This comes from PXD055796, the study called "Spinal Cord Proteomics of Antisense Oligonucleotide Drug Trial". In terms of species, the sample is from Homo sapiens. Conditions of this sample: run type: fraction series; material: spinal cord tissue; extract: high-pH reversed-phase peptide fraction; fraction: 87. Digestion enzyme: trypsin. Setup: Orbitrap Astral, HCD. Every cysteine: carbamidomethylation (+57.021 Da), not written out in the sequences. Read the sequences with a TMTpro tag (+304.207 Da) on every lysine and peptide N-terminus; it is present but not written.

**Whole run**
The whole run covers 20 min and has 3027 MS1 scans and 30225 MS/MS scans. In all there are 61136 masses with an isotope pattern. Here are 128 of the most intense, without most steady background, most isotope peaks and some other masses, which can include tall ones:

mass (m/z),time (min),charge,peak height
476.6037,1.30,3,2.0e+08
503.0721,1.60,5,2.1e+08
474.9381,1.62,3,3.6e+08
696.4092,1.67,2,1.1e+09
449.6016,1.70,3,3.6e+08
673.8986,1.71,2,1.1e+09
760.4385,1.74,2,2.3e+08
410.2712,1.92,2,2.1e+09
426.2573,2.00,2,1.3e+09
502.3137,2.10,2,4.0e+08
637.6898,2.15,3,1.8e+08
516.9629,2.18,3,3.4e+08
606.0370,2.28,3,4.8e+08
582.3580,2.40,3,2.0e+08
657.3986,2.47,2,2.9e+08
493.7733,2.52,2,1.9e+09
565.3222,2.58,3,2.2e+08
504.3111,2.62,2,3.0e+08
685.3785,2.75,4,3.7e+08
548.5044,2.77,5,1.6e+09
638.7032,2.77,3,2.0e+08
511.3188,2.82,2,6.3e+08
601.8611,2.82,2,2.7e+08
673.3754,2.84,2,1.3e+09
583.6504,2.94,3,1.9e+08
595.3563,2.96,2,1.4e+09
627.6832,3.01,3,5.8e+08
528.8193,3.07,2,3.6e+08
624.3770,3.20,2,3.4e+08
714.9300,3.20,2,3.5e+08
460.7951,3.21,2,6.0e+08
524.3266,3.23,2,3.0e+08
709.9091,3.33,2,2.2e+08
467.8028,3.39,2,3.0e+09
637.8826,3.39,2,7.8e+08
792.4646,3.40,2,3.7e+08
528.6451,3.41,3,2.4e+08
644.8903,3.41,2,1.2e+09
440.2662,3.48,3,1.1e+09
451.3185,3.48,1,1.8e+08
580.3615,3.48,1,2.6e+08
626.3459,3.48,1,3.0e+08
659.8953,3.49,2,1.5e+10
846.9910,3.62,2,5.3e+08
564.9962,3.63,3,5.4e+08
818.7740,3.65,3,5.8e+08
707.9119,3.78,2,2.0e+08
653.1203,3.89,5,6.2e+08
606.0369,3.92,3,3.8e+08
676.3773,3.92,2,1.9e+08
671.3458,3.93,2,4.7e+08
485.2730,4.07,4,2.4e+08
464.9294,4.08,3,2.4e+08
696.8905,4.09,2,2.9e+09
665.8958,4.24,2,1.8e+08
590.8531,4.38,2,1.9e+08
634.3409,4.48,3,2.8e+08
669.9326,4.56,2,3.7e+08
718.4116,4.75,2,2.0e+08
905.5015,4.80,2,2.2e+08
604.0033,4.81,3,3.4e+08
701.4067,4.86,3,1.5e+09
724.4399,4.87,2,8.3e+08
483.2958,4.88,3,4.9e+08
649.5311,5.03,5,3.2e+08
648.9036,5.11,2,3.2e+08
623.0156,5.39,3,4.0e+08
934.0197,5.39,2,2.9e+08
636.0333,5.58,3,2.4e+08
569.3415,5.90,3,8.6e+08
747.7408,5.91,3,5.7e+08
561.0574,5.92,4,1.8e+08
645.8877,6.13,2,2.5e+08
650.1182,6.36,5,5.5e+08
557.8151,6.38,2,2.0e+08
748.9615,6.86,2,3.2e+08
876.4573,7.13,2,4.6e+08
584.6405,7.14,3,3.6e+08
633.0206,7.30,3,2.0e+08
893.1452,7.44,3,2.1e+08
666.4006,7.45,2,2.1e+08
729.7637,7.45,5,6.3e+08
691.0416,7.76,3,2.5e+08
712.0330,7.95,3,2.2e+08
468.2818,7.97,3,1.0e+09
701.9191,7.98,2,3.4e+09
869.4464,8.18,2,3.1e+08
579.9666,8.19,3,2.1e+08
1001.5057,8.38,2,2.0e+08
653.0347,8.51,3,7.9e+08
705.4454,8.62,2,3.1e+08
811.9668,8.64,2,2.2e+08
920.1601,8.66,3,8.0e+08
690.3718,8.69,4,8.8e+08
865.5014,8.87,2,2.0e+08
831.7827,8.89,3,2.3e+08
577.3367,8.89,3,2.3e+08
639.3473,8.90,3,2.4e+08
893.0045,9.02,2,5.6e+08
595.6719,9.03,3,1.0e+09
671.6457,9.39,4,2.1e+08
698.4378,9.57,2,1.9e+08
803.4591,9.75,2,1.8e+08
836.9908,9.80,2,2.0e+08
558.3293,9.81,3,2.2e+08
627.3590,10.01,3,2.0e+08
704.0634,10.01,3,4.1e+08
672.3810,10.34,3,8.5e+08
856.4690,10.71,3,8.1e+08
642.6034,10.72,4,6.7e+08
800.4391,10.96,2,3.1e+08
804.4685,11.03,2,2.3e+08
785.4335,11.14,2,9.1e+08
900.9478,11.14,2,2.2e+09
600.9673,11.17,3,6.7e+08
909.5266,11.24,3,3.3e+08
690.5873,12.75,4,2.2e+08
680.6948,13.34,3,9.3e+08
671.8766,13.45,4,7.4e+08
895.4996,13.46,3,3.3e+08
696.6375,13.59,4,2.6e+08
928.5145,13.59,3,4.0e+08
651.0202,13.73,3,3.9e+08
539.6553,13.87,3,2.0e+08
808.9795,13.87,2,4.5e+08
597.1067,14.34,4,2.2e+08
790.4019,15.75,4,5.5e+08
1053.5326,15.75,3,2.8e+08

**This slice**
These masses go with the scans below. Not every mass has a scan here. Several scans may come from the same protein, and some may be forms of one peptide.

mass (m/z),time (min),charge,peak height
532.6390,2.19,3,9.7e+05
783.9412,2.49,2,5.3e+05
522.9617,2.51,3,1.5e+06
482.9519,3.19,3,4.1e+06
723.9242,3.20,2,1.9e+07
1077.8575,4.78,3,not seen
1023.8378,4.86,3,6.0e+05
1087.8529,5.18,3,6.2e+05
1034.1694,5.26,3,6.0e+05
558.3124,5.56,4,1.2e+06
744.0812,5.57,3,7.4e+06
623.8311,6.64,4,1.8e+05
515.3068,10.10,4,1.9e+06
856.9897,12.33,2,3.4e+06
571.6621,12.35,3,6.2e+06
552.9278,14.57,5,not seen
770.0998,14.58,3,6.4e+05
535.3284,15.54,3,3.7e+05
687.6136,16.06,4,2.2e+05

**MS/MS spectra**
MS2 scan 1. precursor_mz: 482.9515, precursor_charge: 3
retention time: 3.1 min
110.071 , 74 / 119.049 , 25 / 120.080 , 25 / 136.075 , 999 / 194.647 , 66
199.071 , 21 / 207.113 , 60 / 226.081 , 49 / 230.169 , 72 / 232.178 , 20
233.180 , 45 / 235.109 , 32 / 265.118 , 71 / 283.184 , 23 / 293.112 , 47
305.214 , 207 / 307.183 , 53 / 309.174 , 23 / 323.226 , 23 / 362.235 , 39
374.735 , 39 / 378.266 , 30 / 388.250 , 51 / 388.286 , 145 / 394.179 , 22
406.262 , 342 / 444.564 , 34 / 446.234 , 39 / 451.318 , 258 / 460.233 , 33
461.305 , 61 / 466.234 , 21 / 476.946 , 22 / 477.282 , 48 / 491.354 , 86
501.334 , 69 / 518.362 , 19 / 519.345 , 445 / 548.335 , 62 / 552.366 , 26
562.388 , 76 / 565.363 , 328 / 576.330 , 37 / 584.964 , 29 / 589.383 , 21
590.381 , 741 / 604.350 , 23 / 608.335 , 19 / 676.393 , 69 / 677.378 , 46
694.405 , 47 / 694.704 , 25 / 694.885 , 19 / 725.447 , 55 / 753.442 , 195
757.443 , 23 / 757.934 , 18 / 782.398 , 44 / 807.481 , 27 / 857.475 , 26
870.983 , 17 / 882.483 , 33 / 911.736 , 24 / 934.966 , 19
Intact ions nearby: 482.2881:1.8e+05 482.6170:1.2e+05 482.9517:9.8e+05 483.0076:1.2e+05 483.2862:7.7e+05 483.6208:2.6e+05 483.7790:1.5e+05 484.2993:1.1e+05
Assignments: y1 451.318, y2 565.363, y2 2+ 283.184, y3 694.405, y4 857.475, b1 406.262, b2 519.345, b3 590.381, b4 753.442, b5 882.483, y2-NH3 548.335, y3-H2O 676.393, y3-NH3 677.378, b2-H2O 501.334, a1 378.266, a2 491.354, a3 562.388, a4 725.447, precursor-H2O 3+ 476.946, precursor-NH3 3+ 477.282, internal AY-CO 207.113, internal AY 235.109, internal YE-CO 265.118, internal YE 293.112, Imm-Y 136.075, intact tag 305.214
Matches: {"TIAYENK": "99%"}
From: Galectin-3-binding protein (LGALS3BP, Q08380)

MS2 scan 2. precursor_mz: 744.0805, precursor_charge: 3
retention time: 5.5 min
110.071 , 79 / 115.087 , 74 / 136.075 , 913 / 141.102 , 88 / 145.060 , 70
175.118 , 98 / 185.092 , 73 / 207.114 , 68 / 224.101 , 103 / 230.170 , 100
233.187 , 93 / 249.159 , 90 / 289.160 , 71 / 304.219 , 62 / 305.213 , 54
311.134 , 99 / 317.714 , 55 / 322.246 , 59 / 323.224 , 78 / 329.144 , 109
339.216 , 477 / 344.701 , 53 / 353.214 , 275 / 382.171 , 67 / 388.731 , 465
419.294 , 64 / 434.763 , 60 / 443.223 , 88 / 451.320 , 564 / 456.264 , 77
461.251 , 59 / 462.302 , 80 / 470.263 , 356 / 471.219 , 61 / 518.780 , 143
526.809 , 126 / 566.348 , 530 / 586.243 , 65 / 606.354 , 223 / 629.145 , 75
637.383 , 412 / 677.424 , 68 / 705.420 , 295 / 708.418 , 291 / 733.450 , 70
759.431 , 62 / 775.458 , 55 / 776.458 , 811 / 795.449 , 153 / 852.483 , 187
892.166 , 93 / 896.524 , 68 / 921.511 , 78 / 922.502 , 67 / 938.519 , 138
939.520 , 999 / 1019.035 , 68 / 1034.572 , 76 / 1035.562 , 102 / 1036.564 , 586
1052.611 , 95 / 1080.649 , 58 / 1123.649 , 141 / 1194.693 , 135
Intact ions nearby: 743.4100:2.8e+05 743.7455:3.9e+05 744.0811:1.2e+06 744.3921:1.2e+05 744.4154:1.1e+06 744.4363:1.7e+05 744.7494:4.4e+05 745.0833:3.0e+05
Assignments: y1 451.320, y2 566.348, y3 637.383, y4 708.418, y5 795.449, y6 852.483, y8 1036.564, y8 2+ 518.780, b1 462.302, b3 606.354, b4 705.420, b4 2+ 353.214, b5 776.458, b5 2+ 388.731, b6 939.520, b6 2+ 470.263, b7 1052.611, b7 2+ 526.809, b8 1123.649, b9 1194.693, b4-NH3 2+ 344.701, b5-NH3 759.431, b6-H2O 921.511, b6-NH3 922.502, b6-H2O 2+ 461.251, b7-NH3 1035.562, a4 677.424, internal SG 145.060, internal PS 185.092, internal PSGS 329.144, internal PSGSAA 471.219, Imm-Y 136.075, intact tag 305.213
Matches: {"R(+0.98)SGVAYIAAPSGSAADK": "90%"}
From: Bifunctional purine biosynthesis protein ATIC (ATIC, P31939)

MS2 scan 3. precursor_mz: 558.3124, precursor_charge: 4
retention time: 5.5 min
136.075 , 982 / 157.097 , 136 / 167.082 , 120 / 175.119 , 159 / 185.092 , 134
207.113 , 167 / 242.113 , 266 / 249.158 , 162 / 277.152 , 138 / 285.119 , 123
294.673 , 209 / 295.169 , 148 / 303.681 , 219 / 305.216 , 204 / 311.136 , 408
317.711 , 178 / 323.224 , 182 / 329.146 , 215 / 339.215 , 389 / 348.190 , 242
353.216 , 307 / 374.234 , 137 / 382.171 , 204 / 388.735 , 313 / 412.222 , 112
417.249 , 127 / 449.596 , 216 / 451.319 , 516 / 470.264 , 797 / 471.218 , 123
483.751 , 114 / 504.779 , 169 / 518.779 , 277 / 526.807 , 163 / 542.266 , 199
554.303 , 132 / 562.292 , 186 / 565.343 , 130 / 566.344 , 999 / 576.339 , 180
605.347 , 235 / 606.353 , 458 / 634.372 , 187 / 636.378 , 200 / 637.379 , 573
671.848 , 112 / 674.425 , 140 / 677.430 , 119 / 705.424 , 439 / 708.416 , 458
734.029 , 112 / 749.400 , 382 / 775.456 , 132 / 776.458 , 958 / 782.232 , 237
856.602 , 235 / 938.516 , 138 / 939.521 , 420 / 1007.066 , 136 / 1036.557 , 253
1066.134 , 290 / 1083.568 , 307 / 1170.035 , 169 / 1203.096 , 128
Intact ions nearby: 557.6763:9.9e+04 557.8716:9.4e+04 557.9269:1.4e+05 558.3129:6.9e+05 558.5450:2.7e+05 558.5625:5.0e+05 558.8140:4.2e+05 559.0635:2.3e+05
The same neutral mass as scan 2, at another charge and at about the same time. Shared peaks include that scan's b6 2+, b7 2+, y1, y2, y3, y4, y8 and y8 2+.
Assignments: y1 451.319, y2 566.344, y3 637.379, y4 708.416, y8 1036.557, y8 2+ 518.779, y9 2+ 554.303, b3 606.353, b3 2+ 303.681, b4 705.424, b4 2+ 353.216, b5 776.458, b5 2+ 388.735, b6 939.521, b6 2+ 470.264, b7 2+ 526.807, b3-H2O 2+ 294.673, b3-NH3 2+ 295.169, a4 677.430, internal GV 157.097, internal PS-H2O 167.082, internal PS 185.092, internal PSG 242.113, internal YI-CO 249.158, internal YI 277.152, internal PSGS 329.146, internal AYI 348.190, internal PSGSAA 471.218, Imm-Y 136.075, intact tag 305.216
Matches: {"R(+0.98)SGVAYIAAPSGSAADK": "90%"}
From: Bifunctional purine biosynthesis protein ATIC (ATIC, P31939)

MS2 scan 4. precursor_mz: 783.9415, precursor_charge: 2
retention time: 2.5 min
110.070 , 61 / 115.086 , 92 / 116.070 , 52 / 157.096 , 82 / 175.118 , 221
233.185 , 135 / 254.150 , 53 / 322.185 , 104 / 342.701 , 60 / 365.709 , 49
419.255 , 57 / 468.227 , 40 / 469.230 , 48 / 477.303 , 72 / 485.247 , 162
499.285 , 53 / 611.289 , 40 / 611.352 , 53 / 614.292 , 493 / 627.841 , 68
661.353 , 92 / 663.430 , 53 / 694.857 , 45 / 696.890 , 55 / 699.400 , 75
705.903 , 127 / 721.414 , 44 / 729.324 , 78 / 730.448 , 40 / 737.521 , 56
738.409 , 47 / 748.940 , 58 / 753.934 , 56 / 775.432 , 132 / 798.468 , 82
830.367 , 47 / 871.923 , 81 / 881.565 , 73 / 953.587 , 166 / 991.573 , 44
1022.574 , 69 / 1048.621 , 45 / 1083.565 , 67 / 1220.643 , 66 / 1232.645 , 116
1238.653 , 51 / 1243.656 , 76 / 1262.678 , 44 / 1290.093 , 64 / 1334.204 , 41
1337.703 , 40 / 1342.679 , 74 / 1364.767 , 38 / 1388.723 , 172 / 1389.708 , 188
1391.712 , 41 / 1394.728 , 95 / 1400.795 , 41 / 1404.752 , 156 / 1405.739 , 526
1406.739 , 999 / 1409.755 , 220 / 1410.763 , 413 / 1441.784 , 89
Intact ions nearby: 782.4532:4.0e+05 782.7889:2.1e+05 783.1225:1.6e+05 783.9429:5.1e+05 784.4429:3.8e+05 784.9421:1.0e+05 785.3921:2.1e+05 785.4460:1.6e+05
Assignments: y1 175.118, y2 322.185, y3 485.247, y4 614.292, y5 729.324, y6 830.367, b1 737.521, b3 953.587, b6 2+ 696.890, y3-NH3 468.227, precursor-NH3 2+ 775.432
Matches: {"KTDEYFR": "99%"}
From: TBC1 domain family member 15 (TBC1D15, Q8TC07) (or a close relative)

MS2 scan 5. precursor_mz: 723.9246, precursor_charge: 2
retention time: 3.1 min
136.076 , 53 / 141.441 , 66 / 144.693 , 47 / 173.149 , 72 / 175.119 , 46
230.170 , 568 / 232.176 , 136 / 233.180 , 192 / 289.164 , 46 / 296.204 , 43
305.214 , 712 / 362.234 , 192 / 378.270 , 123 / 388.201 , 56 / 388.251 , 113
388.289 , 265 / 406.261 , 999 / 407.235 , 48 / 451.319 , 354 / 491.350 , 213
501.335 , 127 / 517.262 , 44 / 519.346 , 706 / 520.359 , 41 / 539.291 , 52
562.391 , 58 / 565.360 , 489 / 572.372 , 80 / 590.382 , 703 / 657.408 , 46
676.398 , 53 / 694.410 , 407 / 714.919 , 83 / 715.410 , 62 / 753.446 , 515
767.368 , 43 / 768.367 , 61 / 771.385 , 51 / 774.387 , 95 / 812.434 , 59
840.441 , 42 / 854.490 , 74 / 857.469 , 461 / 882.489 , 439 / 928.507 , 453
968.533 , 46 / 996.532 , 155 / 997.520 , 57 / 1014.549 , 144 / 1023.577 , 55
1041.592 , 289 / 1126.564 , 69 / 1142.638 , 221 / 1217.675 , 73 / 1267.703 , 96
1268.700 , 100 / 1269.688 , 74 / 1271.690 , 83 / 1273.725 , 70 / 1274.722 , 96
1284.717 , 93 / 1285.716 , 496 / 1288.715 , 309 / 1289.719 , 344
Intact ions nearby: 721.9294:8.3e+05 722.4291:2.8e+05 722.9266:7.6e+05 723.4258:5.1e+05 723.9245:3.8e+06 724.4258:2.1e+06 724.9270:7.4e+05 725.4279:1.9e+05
Same neutral mass as scan 1, in a different charge state and at about the same time. The peaks in common include scan 1's b2, b3, b4, b5, y1, y2, y3 and y4.
Assignments: y1 451.319, y2 565.360, y3 694.410, y4 857.469, y5 928.507, y6 1041.592, b1 406.261, b2 519.346, b3 590.382, b4 753.446, b5 882.489, b6 996.532, y3-H2O 676.398, y4-NH3 840.441, y6-H2O 1023.577, b2-H2O 501.335, b3-H2O 572.372, a1 378.270, a2 491.350, a3 562.391, a5 854.490, a6 968.533, precursor-H2O 2+ 714.919, precursor-NH3 2+ 715.410, Imm-Y 136.076, intact tag 305.214
Matches: {"TIAYENK": "99%"}
From: Galectin-3-binding protein (LGALS3BP, Q08380)

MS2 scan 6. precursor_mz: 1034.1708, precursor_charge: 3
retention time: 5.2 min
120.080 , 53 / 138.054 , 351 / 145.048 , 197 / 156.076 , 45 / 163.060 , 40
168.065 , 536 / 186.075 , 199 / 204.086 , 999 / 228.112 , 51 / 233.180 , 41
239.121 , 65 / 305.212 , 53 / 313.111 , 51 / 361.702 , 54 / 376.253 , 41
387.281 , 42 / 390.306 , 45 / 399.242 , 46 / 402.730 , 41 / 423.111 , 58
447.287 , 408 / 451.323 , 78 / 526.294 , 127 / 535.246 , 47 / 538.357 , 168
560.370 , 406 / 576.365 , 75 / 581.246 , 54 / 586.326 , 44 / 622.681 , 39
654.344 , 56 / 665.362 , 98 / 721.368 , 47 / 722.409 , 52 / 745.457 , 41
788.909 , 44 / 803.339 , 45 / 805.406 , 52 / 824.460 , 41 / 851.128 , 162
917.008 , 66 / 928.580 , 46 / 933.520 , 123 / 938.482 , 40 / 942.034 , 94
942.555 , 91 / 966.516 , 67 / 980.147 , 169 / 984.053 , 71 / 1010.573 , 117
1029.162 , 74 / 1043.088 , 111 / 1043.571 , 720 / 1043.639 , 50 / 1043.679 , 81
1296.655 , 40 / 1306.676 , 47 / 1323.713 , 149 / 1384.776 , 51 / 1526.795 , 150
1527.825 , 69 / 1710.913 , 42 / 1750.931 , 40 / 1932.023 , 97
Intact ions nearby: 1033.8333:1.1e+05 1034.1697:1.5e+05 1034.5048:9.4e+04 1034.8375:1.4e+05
Assignments: y1 451.323, y2 538.357, y10 1323.713, b1 376.253, b2 447.287, b3 560.370, b7 928.580, y4-NH3 722.409, y4-NH3 2+ 361.702, y6-NH3 938.482, y7-NH3 2+ 526.294, y10-NH3 1306.676, oxonium HexNAc fragment 138.054, oxonium HexNAc-2H2O 168.065, oxonium HexNAc-H2O 186.075, oxonium HexNAc 204.086, Y0 2+ 942.034, Y1 2+ 1043.571, intact tag 305.212
Matches: {"AAIPSALDTN(+1216.42)SSK via the M+1 peak": "90%"}
From: Galectin-3-binding protein (LGALS3BP, Q08380)

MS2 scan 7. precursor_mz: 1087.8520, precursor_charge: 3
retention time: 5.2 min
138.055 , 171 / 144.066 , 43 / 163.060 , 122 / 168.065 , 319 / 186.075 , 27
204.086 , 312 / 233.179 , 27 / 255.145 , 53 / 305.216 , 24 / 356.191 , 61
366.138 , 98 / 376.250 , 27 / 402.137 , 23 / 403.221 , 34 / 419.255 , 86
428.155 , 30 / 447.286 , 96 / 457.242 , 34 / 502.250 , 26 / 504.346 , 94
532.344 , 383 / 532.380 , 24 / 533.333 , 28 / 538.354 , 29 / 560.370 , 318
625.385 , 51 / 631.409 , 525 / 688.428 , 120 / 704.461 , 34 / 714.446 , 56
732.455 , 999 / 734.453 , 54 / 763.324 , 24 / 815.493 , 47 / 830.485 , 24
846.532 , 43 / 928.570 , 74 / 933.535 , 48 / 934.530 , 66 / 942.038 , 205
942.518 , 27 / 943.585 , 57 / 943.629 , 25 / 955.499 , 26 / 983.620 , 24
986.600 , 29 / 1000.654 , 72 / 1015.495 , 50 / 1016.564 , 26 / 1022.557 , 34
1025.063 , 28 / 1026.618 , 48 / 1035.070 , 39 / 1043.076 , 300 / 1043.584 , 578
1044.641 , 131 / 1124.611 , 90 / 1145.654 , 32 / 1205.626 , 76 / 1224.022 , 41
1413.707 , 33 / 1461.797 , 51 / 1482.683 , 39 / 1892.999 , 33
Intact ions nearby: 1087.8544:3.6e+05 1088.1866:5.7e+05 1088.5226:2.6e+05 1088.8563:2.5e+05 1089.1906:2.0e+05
Assignments: y2 538.354, y3 625.385, y6 955.499, b1 376.250, b2 447.286, b3 560.370, b6 815.493, b7 928.570, a3 532.380, oxonium HexNAc fragment 138.055, oxonium HexNAc fragment 144.066, oxonium HexNAc-2H2O 168.065, oxonium HexNAc-H2O 186.075, oxonium HexNAc 204.086, oxonium HexHexNAc 366.138, Y0 2+ 942.038, Y1 2+ 1043.584, intact tag 305.216
Matches: {"AAIPSALDTN(+1378.48)SSK": "90%"}
From: Galectin-3-binding protein (LGALS3BP, Q08380)

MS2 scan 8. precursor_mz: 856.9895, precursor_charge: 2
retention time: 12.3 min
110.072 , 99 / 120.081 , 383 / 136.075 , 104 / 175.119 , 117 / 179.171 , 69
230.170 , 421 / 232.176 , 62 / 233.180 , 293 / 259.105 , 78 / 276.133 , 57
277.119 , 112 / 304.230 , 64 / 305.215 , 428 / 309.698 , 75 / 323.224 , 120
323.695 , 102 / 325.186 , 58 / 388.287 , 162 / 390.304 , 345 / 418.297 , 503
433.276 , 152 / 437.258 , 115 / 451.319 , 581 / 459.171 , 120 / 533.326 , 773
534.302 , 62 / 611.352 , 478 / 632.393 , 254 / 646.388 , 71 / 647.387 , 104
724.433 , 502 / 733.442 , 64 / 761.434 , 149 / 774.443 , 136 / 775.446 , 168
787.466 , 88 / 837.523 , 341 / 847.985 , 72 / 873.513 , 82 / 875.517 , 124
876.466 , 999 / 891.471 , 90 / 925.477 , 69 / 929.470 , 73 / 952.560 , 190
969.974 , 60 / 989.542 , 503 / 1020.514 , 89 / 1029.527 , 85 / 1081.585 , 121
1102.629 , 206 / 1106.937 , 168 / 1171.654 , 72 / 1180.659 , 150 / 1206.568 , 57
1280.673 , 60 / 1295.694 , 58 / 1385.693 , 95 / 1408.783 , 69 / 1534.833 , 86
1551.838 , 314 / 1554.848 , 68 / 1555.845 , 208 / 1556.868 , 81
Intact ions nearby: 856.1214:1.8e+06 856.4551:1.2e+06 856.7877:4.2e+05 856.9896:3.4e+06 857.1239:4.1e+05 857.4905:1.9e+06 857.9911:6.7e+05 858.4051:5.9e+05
Assignments: y1 451.319, y2 611.352, y3 724.433, y4 837.523, y5 952.560, y6 1081.585, y7 1180.659, y8 1295.694, b1 418.297, b2 533.326, b3 632.393, b4 761.434, b5 876.466, b6 989.542, b7 1102.629, a1 390.304, a4 733.442, precursor-H2O 2+ 847.985, internal DVED 459.171, intact tag 305.215
Matches: {"IDVEDILCK": "99%"}
From: TBC1 domain family member 15 (TBC1D15, Q8TC07)

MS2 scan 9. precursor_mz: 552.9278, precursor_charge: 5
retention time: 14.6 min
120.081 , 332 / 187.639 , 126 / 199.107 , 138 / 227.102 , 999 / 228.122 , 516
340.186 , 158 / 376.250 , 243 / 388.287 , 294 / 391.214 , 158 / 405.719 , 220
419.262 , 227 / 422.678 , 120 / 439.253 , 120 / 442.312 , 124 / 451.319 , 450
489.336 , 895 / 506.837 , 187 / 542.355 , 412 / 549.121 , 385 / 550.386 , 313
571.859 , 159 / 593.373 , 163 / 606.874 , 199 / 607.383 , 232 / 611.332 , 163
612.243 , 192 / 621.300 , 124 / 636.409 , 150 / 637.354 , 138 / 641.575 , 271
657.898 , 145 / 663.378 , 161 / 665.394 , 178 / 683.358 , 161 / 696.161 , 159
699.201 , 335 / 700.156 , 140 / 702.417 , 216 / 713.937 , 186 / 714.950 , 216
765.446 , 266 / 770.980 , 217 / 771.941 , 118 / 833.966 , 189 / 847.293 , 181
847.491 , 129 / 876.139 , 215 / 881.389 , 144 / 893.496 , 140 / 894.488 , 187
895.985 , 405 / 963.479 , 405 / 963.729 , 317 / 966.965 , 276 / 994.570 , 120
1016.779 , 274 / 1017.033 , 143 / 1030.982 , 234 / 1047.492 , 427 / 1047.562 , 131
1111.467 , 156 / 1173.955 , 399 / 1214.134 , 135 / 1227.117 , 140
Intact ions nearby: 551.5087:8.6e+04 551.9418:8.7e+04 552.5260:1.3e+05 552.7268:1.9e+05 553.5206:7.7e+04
Assignments: y1 451.319, y2 2+ 442.312, y3 2+ 506.837, y4 2+ 542.355, y5 2+ 606.874, y7 2+ 713.937, y12 3+ 665.394, b1 376.250, b2 489.336, b3 636.409, b4 765.446, b5 894.488, precursor-NH3 5+ 549.121, internal PEL 340.186, internal VPEL 439.253, internal PELLTE 683.358, Imm-F 120.081
Matches: {"ALFEEVPELLTEAEKK via the M+2 peak": "99%"}
From: Bifunctional purine biosynthesis protein ATIC (ATIC, P31939)

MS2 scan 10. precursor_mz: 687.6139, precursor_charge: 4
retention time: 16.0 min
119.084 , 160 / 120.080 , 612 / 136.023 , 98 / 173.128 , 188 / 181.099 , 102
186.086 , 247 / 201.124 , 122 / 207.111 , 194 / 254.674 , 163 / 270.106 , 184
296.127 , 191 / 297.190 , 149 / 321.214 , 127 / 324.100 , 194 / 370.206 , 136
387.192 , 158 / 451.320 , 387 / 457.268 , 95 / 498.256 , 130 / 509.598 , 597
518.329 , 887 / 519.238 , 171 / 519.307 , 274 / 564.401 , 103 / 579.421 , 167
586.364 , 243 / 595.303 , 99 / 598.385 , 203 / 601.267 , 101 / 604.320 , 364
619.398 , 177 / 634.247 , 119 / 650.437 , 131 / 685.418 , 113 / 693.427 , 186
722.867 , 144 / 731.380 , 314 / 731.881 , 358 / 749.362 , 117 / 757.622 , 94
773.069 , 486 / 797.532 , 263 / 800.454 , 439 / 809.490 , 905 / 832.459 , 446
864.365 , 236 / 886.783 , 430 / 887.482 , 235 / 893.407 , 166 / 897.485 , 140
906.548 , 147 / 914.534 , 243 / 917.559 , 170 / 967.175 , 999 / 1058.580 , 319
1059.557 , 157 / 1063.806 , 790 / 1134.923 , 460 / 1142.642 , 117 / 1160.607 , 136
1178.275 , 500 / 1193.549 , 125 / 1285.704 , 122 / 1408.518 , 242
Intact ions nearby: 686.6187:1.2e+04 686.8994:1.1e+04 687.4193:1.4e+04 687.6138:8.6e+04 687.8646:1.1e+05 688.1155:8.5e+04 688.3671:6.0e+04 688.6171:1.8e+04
Assignments: y1 451.320, y2 598.385, y3 685.418, y4 800.454, y5 2+ 457.268, y9 1285.704, b2 518.329, b7 1059.557, Imm-F 120.080
Matches: {"NVPTDIN(+0.98)FANAVSDALDSFK": "40%", "NVPTDINFAN(+0.98)AVSDALDSFK": "35%", "N(+0.98)VPTDINFANAVSDALDSFK": "15%"}
From: Glycerophosphocholine cholinephosphodiesterase ENPP6 (ENPP6, Q6UWR7)

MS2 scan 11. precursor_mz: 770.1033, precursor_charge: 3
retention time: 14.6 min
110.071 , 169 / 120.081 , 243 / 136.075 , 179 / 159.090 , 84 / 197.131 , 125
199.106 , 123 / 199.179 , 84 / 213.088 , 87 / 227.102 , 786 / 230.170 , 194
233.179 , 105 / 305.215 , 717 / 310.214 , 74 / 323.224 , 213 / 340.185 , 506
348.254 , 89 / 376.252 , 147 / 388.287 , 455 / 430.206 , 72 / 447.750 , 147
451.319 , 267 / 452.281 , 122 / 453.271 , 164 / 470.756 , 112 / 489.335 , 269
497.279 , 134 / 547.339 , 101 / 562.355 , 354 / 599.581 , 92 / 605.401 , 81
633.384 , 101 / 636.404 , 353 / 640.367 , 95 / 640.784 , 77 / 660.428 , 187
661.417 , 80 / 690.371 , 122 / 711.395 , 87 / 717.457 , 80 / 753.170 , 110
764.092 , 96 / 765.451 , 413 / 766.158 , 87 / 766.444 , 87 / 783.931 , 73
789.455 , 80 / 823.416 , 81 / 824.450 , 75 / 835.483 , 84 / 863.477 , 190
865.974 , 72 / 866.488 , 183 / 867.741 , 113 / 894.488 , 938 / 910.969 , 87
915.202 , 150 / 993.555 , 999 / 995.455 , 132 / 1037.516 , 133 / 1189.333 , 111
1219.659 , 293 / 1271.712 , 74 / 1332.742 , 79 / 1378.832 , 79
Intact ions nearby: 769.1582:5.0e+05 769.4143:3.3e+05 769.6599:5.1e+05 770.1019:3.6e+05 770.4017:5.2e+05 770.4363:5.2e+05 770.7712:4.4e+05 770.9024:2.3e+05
Assignments: y1 451.319, y2 562.355, y3 633.384, y5 863.477, b1 376.252, b2 489.335, b3 636.404, b4 765.451, b5 894.488, b6 993.555, b8 1219.659, b9 1332.742, a1 348.254, a5 866.488, precursor-H2O 3+ 764.092, internal PEL 340.185, internal PELL 453.271, Imm-F 120.081, intact tag 305.215
Matches: {"ALFEEVPELLTEAE(-18.01)K": "90%"}
From: Bifunctional purine biosynthesis protein ATIC (ATIC, P31939)

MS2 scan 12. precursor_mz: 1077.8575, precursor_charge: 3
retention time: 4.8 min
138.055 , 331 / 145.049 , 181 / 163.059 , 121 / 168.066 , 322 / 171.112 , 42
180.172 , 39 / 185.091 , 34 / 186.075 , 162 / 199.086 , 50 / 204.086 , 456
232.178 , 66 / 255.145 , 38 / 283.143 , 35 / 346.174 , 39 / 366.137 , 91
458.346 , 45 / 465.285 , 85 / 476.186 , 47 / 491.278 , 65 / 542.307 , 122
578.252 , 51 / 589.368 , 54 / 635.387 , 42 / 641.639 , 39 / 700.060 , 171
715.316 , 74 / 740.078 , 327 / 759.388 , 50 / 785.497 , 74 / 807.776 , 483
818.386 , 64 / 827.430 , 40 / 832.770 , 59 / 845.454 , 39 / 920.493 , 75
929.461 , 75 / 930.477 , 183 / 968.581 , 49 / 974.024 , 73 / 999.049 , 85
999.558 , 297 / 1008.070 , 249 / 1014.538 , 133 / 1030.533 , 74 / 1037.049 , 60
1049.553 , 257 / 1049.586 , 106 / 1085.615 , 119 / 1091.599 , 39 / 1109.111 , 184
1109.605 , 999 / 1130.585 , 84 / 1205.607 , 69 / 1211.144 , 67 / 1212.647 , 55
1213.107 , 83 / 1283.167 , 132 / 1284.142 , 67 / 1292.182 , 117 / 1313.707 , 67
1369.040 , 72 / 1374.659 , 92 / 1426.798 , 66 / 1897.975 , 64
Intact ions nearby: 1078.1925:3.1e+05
Assignments: y5 968.581, y6 2+ 542.307, y7 1212.647, y8 1313.707, y9 1426.798, b3 589.368, y2-NH3 255.145, b5-H2O 785.497, b7-NH3 1030.533, b8-H2O 1130.585, oxonium HexNAc fragment 138.055, oxonium HexNAc-2H2O 168.066, oxonium HexNAc-H2O 186.075, oxonium HexNAc 204.086, oxonium HexHexNAc 366.137, Y1 3+ 740.078, Y2 3+ 807.776, Y0 2+ 1008.070, Y1 2+ 1109.605, Y2 2+ 1211.144, Y3 2+ 1292.182
Matches: {"GLN(+1216.42)LTEDTYKPR": "90%"}
From: Galectin-3-binding protein (LGALS3BP, Q08380)

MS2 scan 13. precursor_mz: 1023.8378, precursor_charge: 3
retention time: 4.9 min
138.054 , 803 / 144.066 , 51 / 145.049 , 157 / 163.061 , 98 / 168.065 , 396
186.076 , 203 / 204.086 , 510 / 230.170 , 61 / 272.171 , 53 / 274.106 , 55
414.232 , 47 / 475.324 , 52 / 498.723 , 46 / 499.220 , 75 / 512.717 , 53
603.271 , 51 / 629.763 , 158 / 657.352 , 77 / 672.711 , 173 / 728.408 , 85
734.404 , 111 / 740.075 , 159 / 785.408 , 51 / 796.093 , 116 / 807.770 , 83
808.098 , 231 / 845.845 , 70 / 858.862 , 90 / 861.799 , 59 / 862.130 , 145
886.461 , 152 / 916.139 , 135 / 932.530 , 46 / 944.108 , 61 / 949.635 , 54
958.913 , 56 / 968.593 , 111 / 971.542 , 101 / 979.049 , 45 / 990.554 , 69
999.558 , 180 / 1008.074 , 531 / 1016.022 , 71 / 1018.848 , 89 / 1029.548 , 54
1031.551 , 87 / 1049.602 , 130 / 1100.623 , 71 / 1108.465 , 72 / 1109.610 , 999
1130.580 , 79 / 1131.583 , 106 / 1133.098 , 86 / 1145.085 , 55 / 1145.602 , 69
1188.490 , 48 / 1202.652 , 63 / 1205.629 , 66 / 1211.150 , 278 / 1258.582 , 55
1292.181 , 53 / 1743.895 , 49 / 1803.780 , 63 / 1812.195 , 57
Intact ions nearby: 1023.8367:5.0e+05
Assignments: y2 272.171, y5 968.593, y8 2+ 657.352, b2 475.324, b6 932.530, b7-H2O 1029.548, b8-H2O 1130.580, b8-NH3 1131.583, oxonium HexNAc fragment 138.054, oxonium HexNAc fragment 144.066, oxonium HexNAc-2H2O 168.065, oxonium HexNAc-H2O 186.076, oxonium HexNAc 204.086, Y1 3+ 740.075, Y2 3+ 807.770, Y3 3+ 861.799, Y0 2+ 1008.074, Y1 2+ 1109.610, Y2 2+ 1211.150, Y3 2+ 1292.181, Y2 3+ isotope 808.098, Y3 3+ isotope 862.130
Matches: {"GLN(+1054.37)LTEDTYKPR": "90%"}
From: Galectin-3-binding protein (LGALS3BP, Q08380)

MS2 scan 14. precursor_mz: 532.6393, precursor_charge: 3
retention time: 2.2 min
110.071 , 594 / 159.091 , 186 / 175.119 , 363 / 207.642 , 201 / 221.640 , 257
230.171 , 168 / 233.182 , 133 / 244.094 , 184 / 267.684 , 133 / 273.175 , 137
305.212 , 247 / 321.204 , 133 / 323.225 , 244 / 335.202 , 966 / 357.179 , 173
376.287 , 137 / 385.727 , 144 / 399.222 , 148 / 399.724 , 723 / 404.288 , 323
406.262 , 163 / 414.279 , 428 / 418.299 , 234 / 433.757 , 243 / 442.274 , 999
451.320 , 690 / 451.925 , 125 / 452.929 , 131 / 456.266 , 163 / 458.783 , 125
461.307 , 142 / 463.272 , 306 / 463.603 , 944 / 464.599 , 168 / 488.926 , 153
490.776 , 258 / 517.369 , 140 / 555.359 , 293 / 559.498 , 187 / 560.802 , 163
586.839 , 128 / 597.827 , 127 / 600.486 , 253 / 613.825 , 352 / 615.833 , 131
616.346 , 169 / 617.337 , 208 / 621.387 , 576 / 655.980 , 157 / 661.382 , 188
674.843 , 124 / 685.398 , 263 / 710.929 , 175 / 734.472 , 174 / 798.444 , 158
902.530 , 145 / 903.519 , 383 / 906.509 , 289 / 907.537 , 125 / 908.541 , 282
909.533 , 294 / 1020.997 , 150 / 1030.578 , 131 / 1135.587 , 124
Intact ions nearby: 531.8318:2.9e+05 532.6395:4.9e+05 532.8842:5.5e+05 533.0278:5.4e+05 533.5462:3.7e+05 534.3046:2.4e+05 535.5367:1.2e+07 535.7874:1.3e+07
Assignments: y1 451.320, y3 685.398, b1 442.274, b1 2+ 221.640, b2 555.359, b3 2+ 335.202, b4 798.444, b4 2+ 399.724, b5 2+ 456.266, y3-CH4SO 621.387, y4-CH4SO 734.472, b6-H2O 2+ 490.776, a1 414.279, internal INE 357.179, Imm-H 110.071, intact tag 305.212
Matches: {"HINELSM(+15.99)K": "98%"}
From: TBC1 domain family member 15 (TBC1D15, Q8TC07)

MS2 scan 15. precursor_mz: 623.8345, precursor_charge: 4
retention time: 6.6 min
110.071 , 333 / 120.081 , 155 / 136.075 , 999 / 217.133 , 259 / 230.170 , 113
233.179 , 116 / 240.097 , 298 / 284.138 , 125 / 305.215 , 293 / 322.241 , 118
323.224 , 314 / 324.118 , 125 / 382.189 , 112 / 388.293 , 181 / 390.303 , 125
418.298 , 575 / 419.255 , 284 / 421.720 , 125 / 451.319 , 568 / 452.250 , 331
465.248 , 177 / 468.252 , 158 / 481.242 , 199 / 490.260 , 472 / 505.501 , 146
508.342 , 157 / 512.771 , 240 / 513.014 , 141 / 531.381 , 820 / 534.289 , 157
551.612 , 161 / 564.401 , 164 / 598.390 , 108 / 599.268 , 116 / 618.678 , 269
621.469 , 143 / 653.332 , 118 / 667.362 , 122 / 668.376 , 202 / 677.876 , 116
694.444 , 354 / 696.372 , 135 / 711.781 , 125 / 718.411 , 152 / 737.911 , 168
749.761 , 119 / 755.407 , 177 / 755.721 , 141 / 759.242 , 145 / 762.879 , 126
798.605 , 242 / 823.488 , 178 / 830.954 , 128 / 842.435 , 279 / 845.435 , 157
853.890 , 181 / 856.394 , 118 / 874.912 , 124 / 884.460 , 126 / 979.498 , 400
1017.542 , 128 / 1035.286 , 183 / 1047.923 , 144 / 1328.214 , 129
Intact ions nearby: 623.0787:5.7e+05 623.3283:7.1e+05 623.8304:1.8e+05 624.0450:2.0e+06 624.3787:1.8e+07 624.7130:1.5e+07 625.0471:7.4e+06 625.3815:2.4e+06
Assignments: y1 451.319, y2 508.342, y3 668.376, y4 755.407, y5 842.435, y5 2+ 421.720, y6 979.498, y6 2+ 490.260, y9 3+ 452.250, b1 418.298, b2 531.381, b3 694.444, b4 823.488, y6-H2O 2+ 481.242, a1 390.303, Imm-H 110.071, Imm-Y 136.075, intact tag 305.215
Matches: {"IIYEQEGVYIHSSCGK via the M+1 peak": "99%"}
From: TBC1 domain family member 15 (TBC1D15, Q8TC07)

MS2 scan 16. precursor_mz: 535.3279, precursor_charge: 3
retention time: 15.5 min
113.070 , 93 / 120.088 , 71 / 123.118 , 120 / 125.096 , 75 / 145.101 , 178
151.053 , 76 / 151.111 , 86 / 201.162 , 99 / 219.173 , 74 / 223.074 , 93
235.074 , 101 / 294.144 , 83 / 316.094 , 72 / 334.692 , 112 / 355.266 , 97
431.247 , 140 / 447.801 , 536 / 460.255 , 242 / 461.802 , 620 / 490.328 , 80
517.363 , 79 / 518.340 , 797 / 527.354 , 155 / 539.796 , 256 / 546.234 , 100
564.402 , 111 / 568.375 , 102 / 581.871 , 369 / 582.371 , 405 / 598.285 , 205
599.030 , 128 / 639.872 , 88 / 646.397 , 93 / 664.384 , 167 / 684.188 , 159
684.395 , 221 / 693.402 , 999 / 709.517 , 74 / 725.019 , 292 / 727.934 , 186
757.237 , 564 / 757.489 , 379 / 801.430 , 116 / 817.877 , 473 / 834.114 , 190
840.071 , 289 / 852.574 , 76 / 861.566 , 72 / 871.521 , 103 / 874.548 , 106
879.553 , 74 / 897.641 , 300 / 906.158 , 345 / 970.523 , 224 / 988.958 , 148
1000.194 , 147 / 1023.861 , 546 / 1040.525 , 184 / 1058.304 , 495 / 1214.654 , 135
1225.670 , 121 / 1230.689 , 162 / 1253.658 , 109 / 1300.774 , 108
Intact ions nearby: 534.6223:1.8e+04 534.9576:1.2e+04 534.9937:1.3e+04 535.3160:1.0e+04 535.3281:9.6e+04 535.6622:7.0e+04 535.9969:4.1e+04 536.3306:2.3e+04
Assignments: none
Matches: none found

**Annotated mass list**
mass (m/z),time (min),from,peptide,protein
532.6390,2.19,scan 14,HINELSM(+15.99)K,TBC1D15
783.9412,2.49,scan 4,KTDEYFR,TBC1D15 (or a close relative)
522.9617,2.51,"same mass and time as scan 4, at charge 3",KTDEYFR,TBC1D15 (or a close relative)
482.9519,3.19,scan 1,TIAYENK,LGALS3BP
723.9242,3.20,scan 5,TIAYENK,LGALS3BP
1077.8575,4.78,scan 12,GLN(+1216.42)LTEDTYKPR,LGALS3BP
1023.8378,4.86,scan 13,GLN(+1054.37)LTEDTYKPR,LGALS3BP
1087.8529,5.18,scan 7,AAIPSALDTN(+1378.48)SSK,LGALS3BP
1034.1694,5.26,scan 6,AAIPSALDTN(+1216.42)SSK via the M+1 peak,LGALS3BP
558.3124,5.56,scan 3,R(+0.98)SGVAYIAAPSGSAADK,ATIC
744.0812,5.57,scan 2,R(+0.98)SGVAYIAAPSGSAADK,ATIC
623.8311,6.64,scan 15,IIYEQEGVYIHSSCGK via the M+1 peak,TBC1D15
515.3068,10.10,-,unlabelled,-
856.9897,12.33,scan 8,IDVEDILCK,TBC1D15
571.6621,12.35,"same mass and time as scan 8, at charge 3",IDVEDILCK,TBC1D15
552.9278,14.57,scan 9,ALFEEVPELLTEAEKK via the M+2 peak,ATIC
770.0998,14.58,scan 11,ALFEEVPELLTEAE(-18.01)K,ATIC
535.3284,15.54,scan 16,unlabelled,-
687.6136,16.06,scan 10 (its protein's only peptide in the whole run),NVPTDIN(+0.98)FANAVSDALDSFK (uncertain),ENPP6 (rests on one peptide)

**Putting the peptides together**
- Scans 1, 5, 6, 7, 12 and 13: 3 peptides of Galectin-3-binding protein (LGALS3BP, Q08380). These scans cover residues 396-407, 515-521 and 542-554 of its 585 residues.
- Scans 2, 3, 9 and 11: 3 peptides of Bifunctional purine biosynthesis protein ATIC (ATIC, P31939). These scans cover residues 510-525 and 553-569 of its 592 residues.
- Scans 4, 8, 14 and 15: 4 peptides of TBC1 domain family member 15 (TBC1D15, Q8TC07). These scans cover residues 11-26, 379-385 and 590-606 of its 691 residues. 1 of the peptides could also come from a close relative.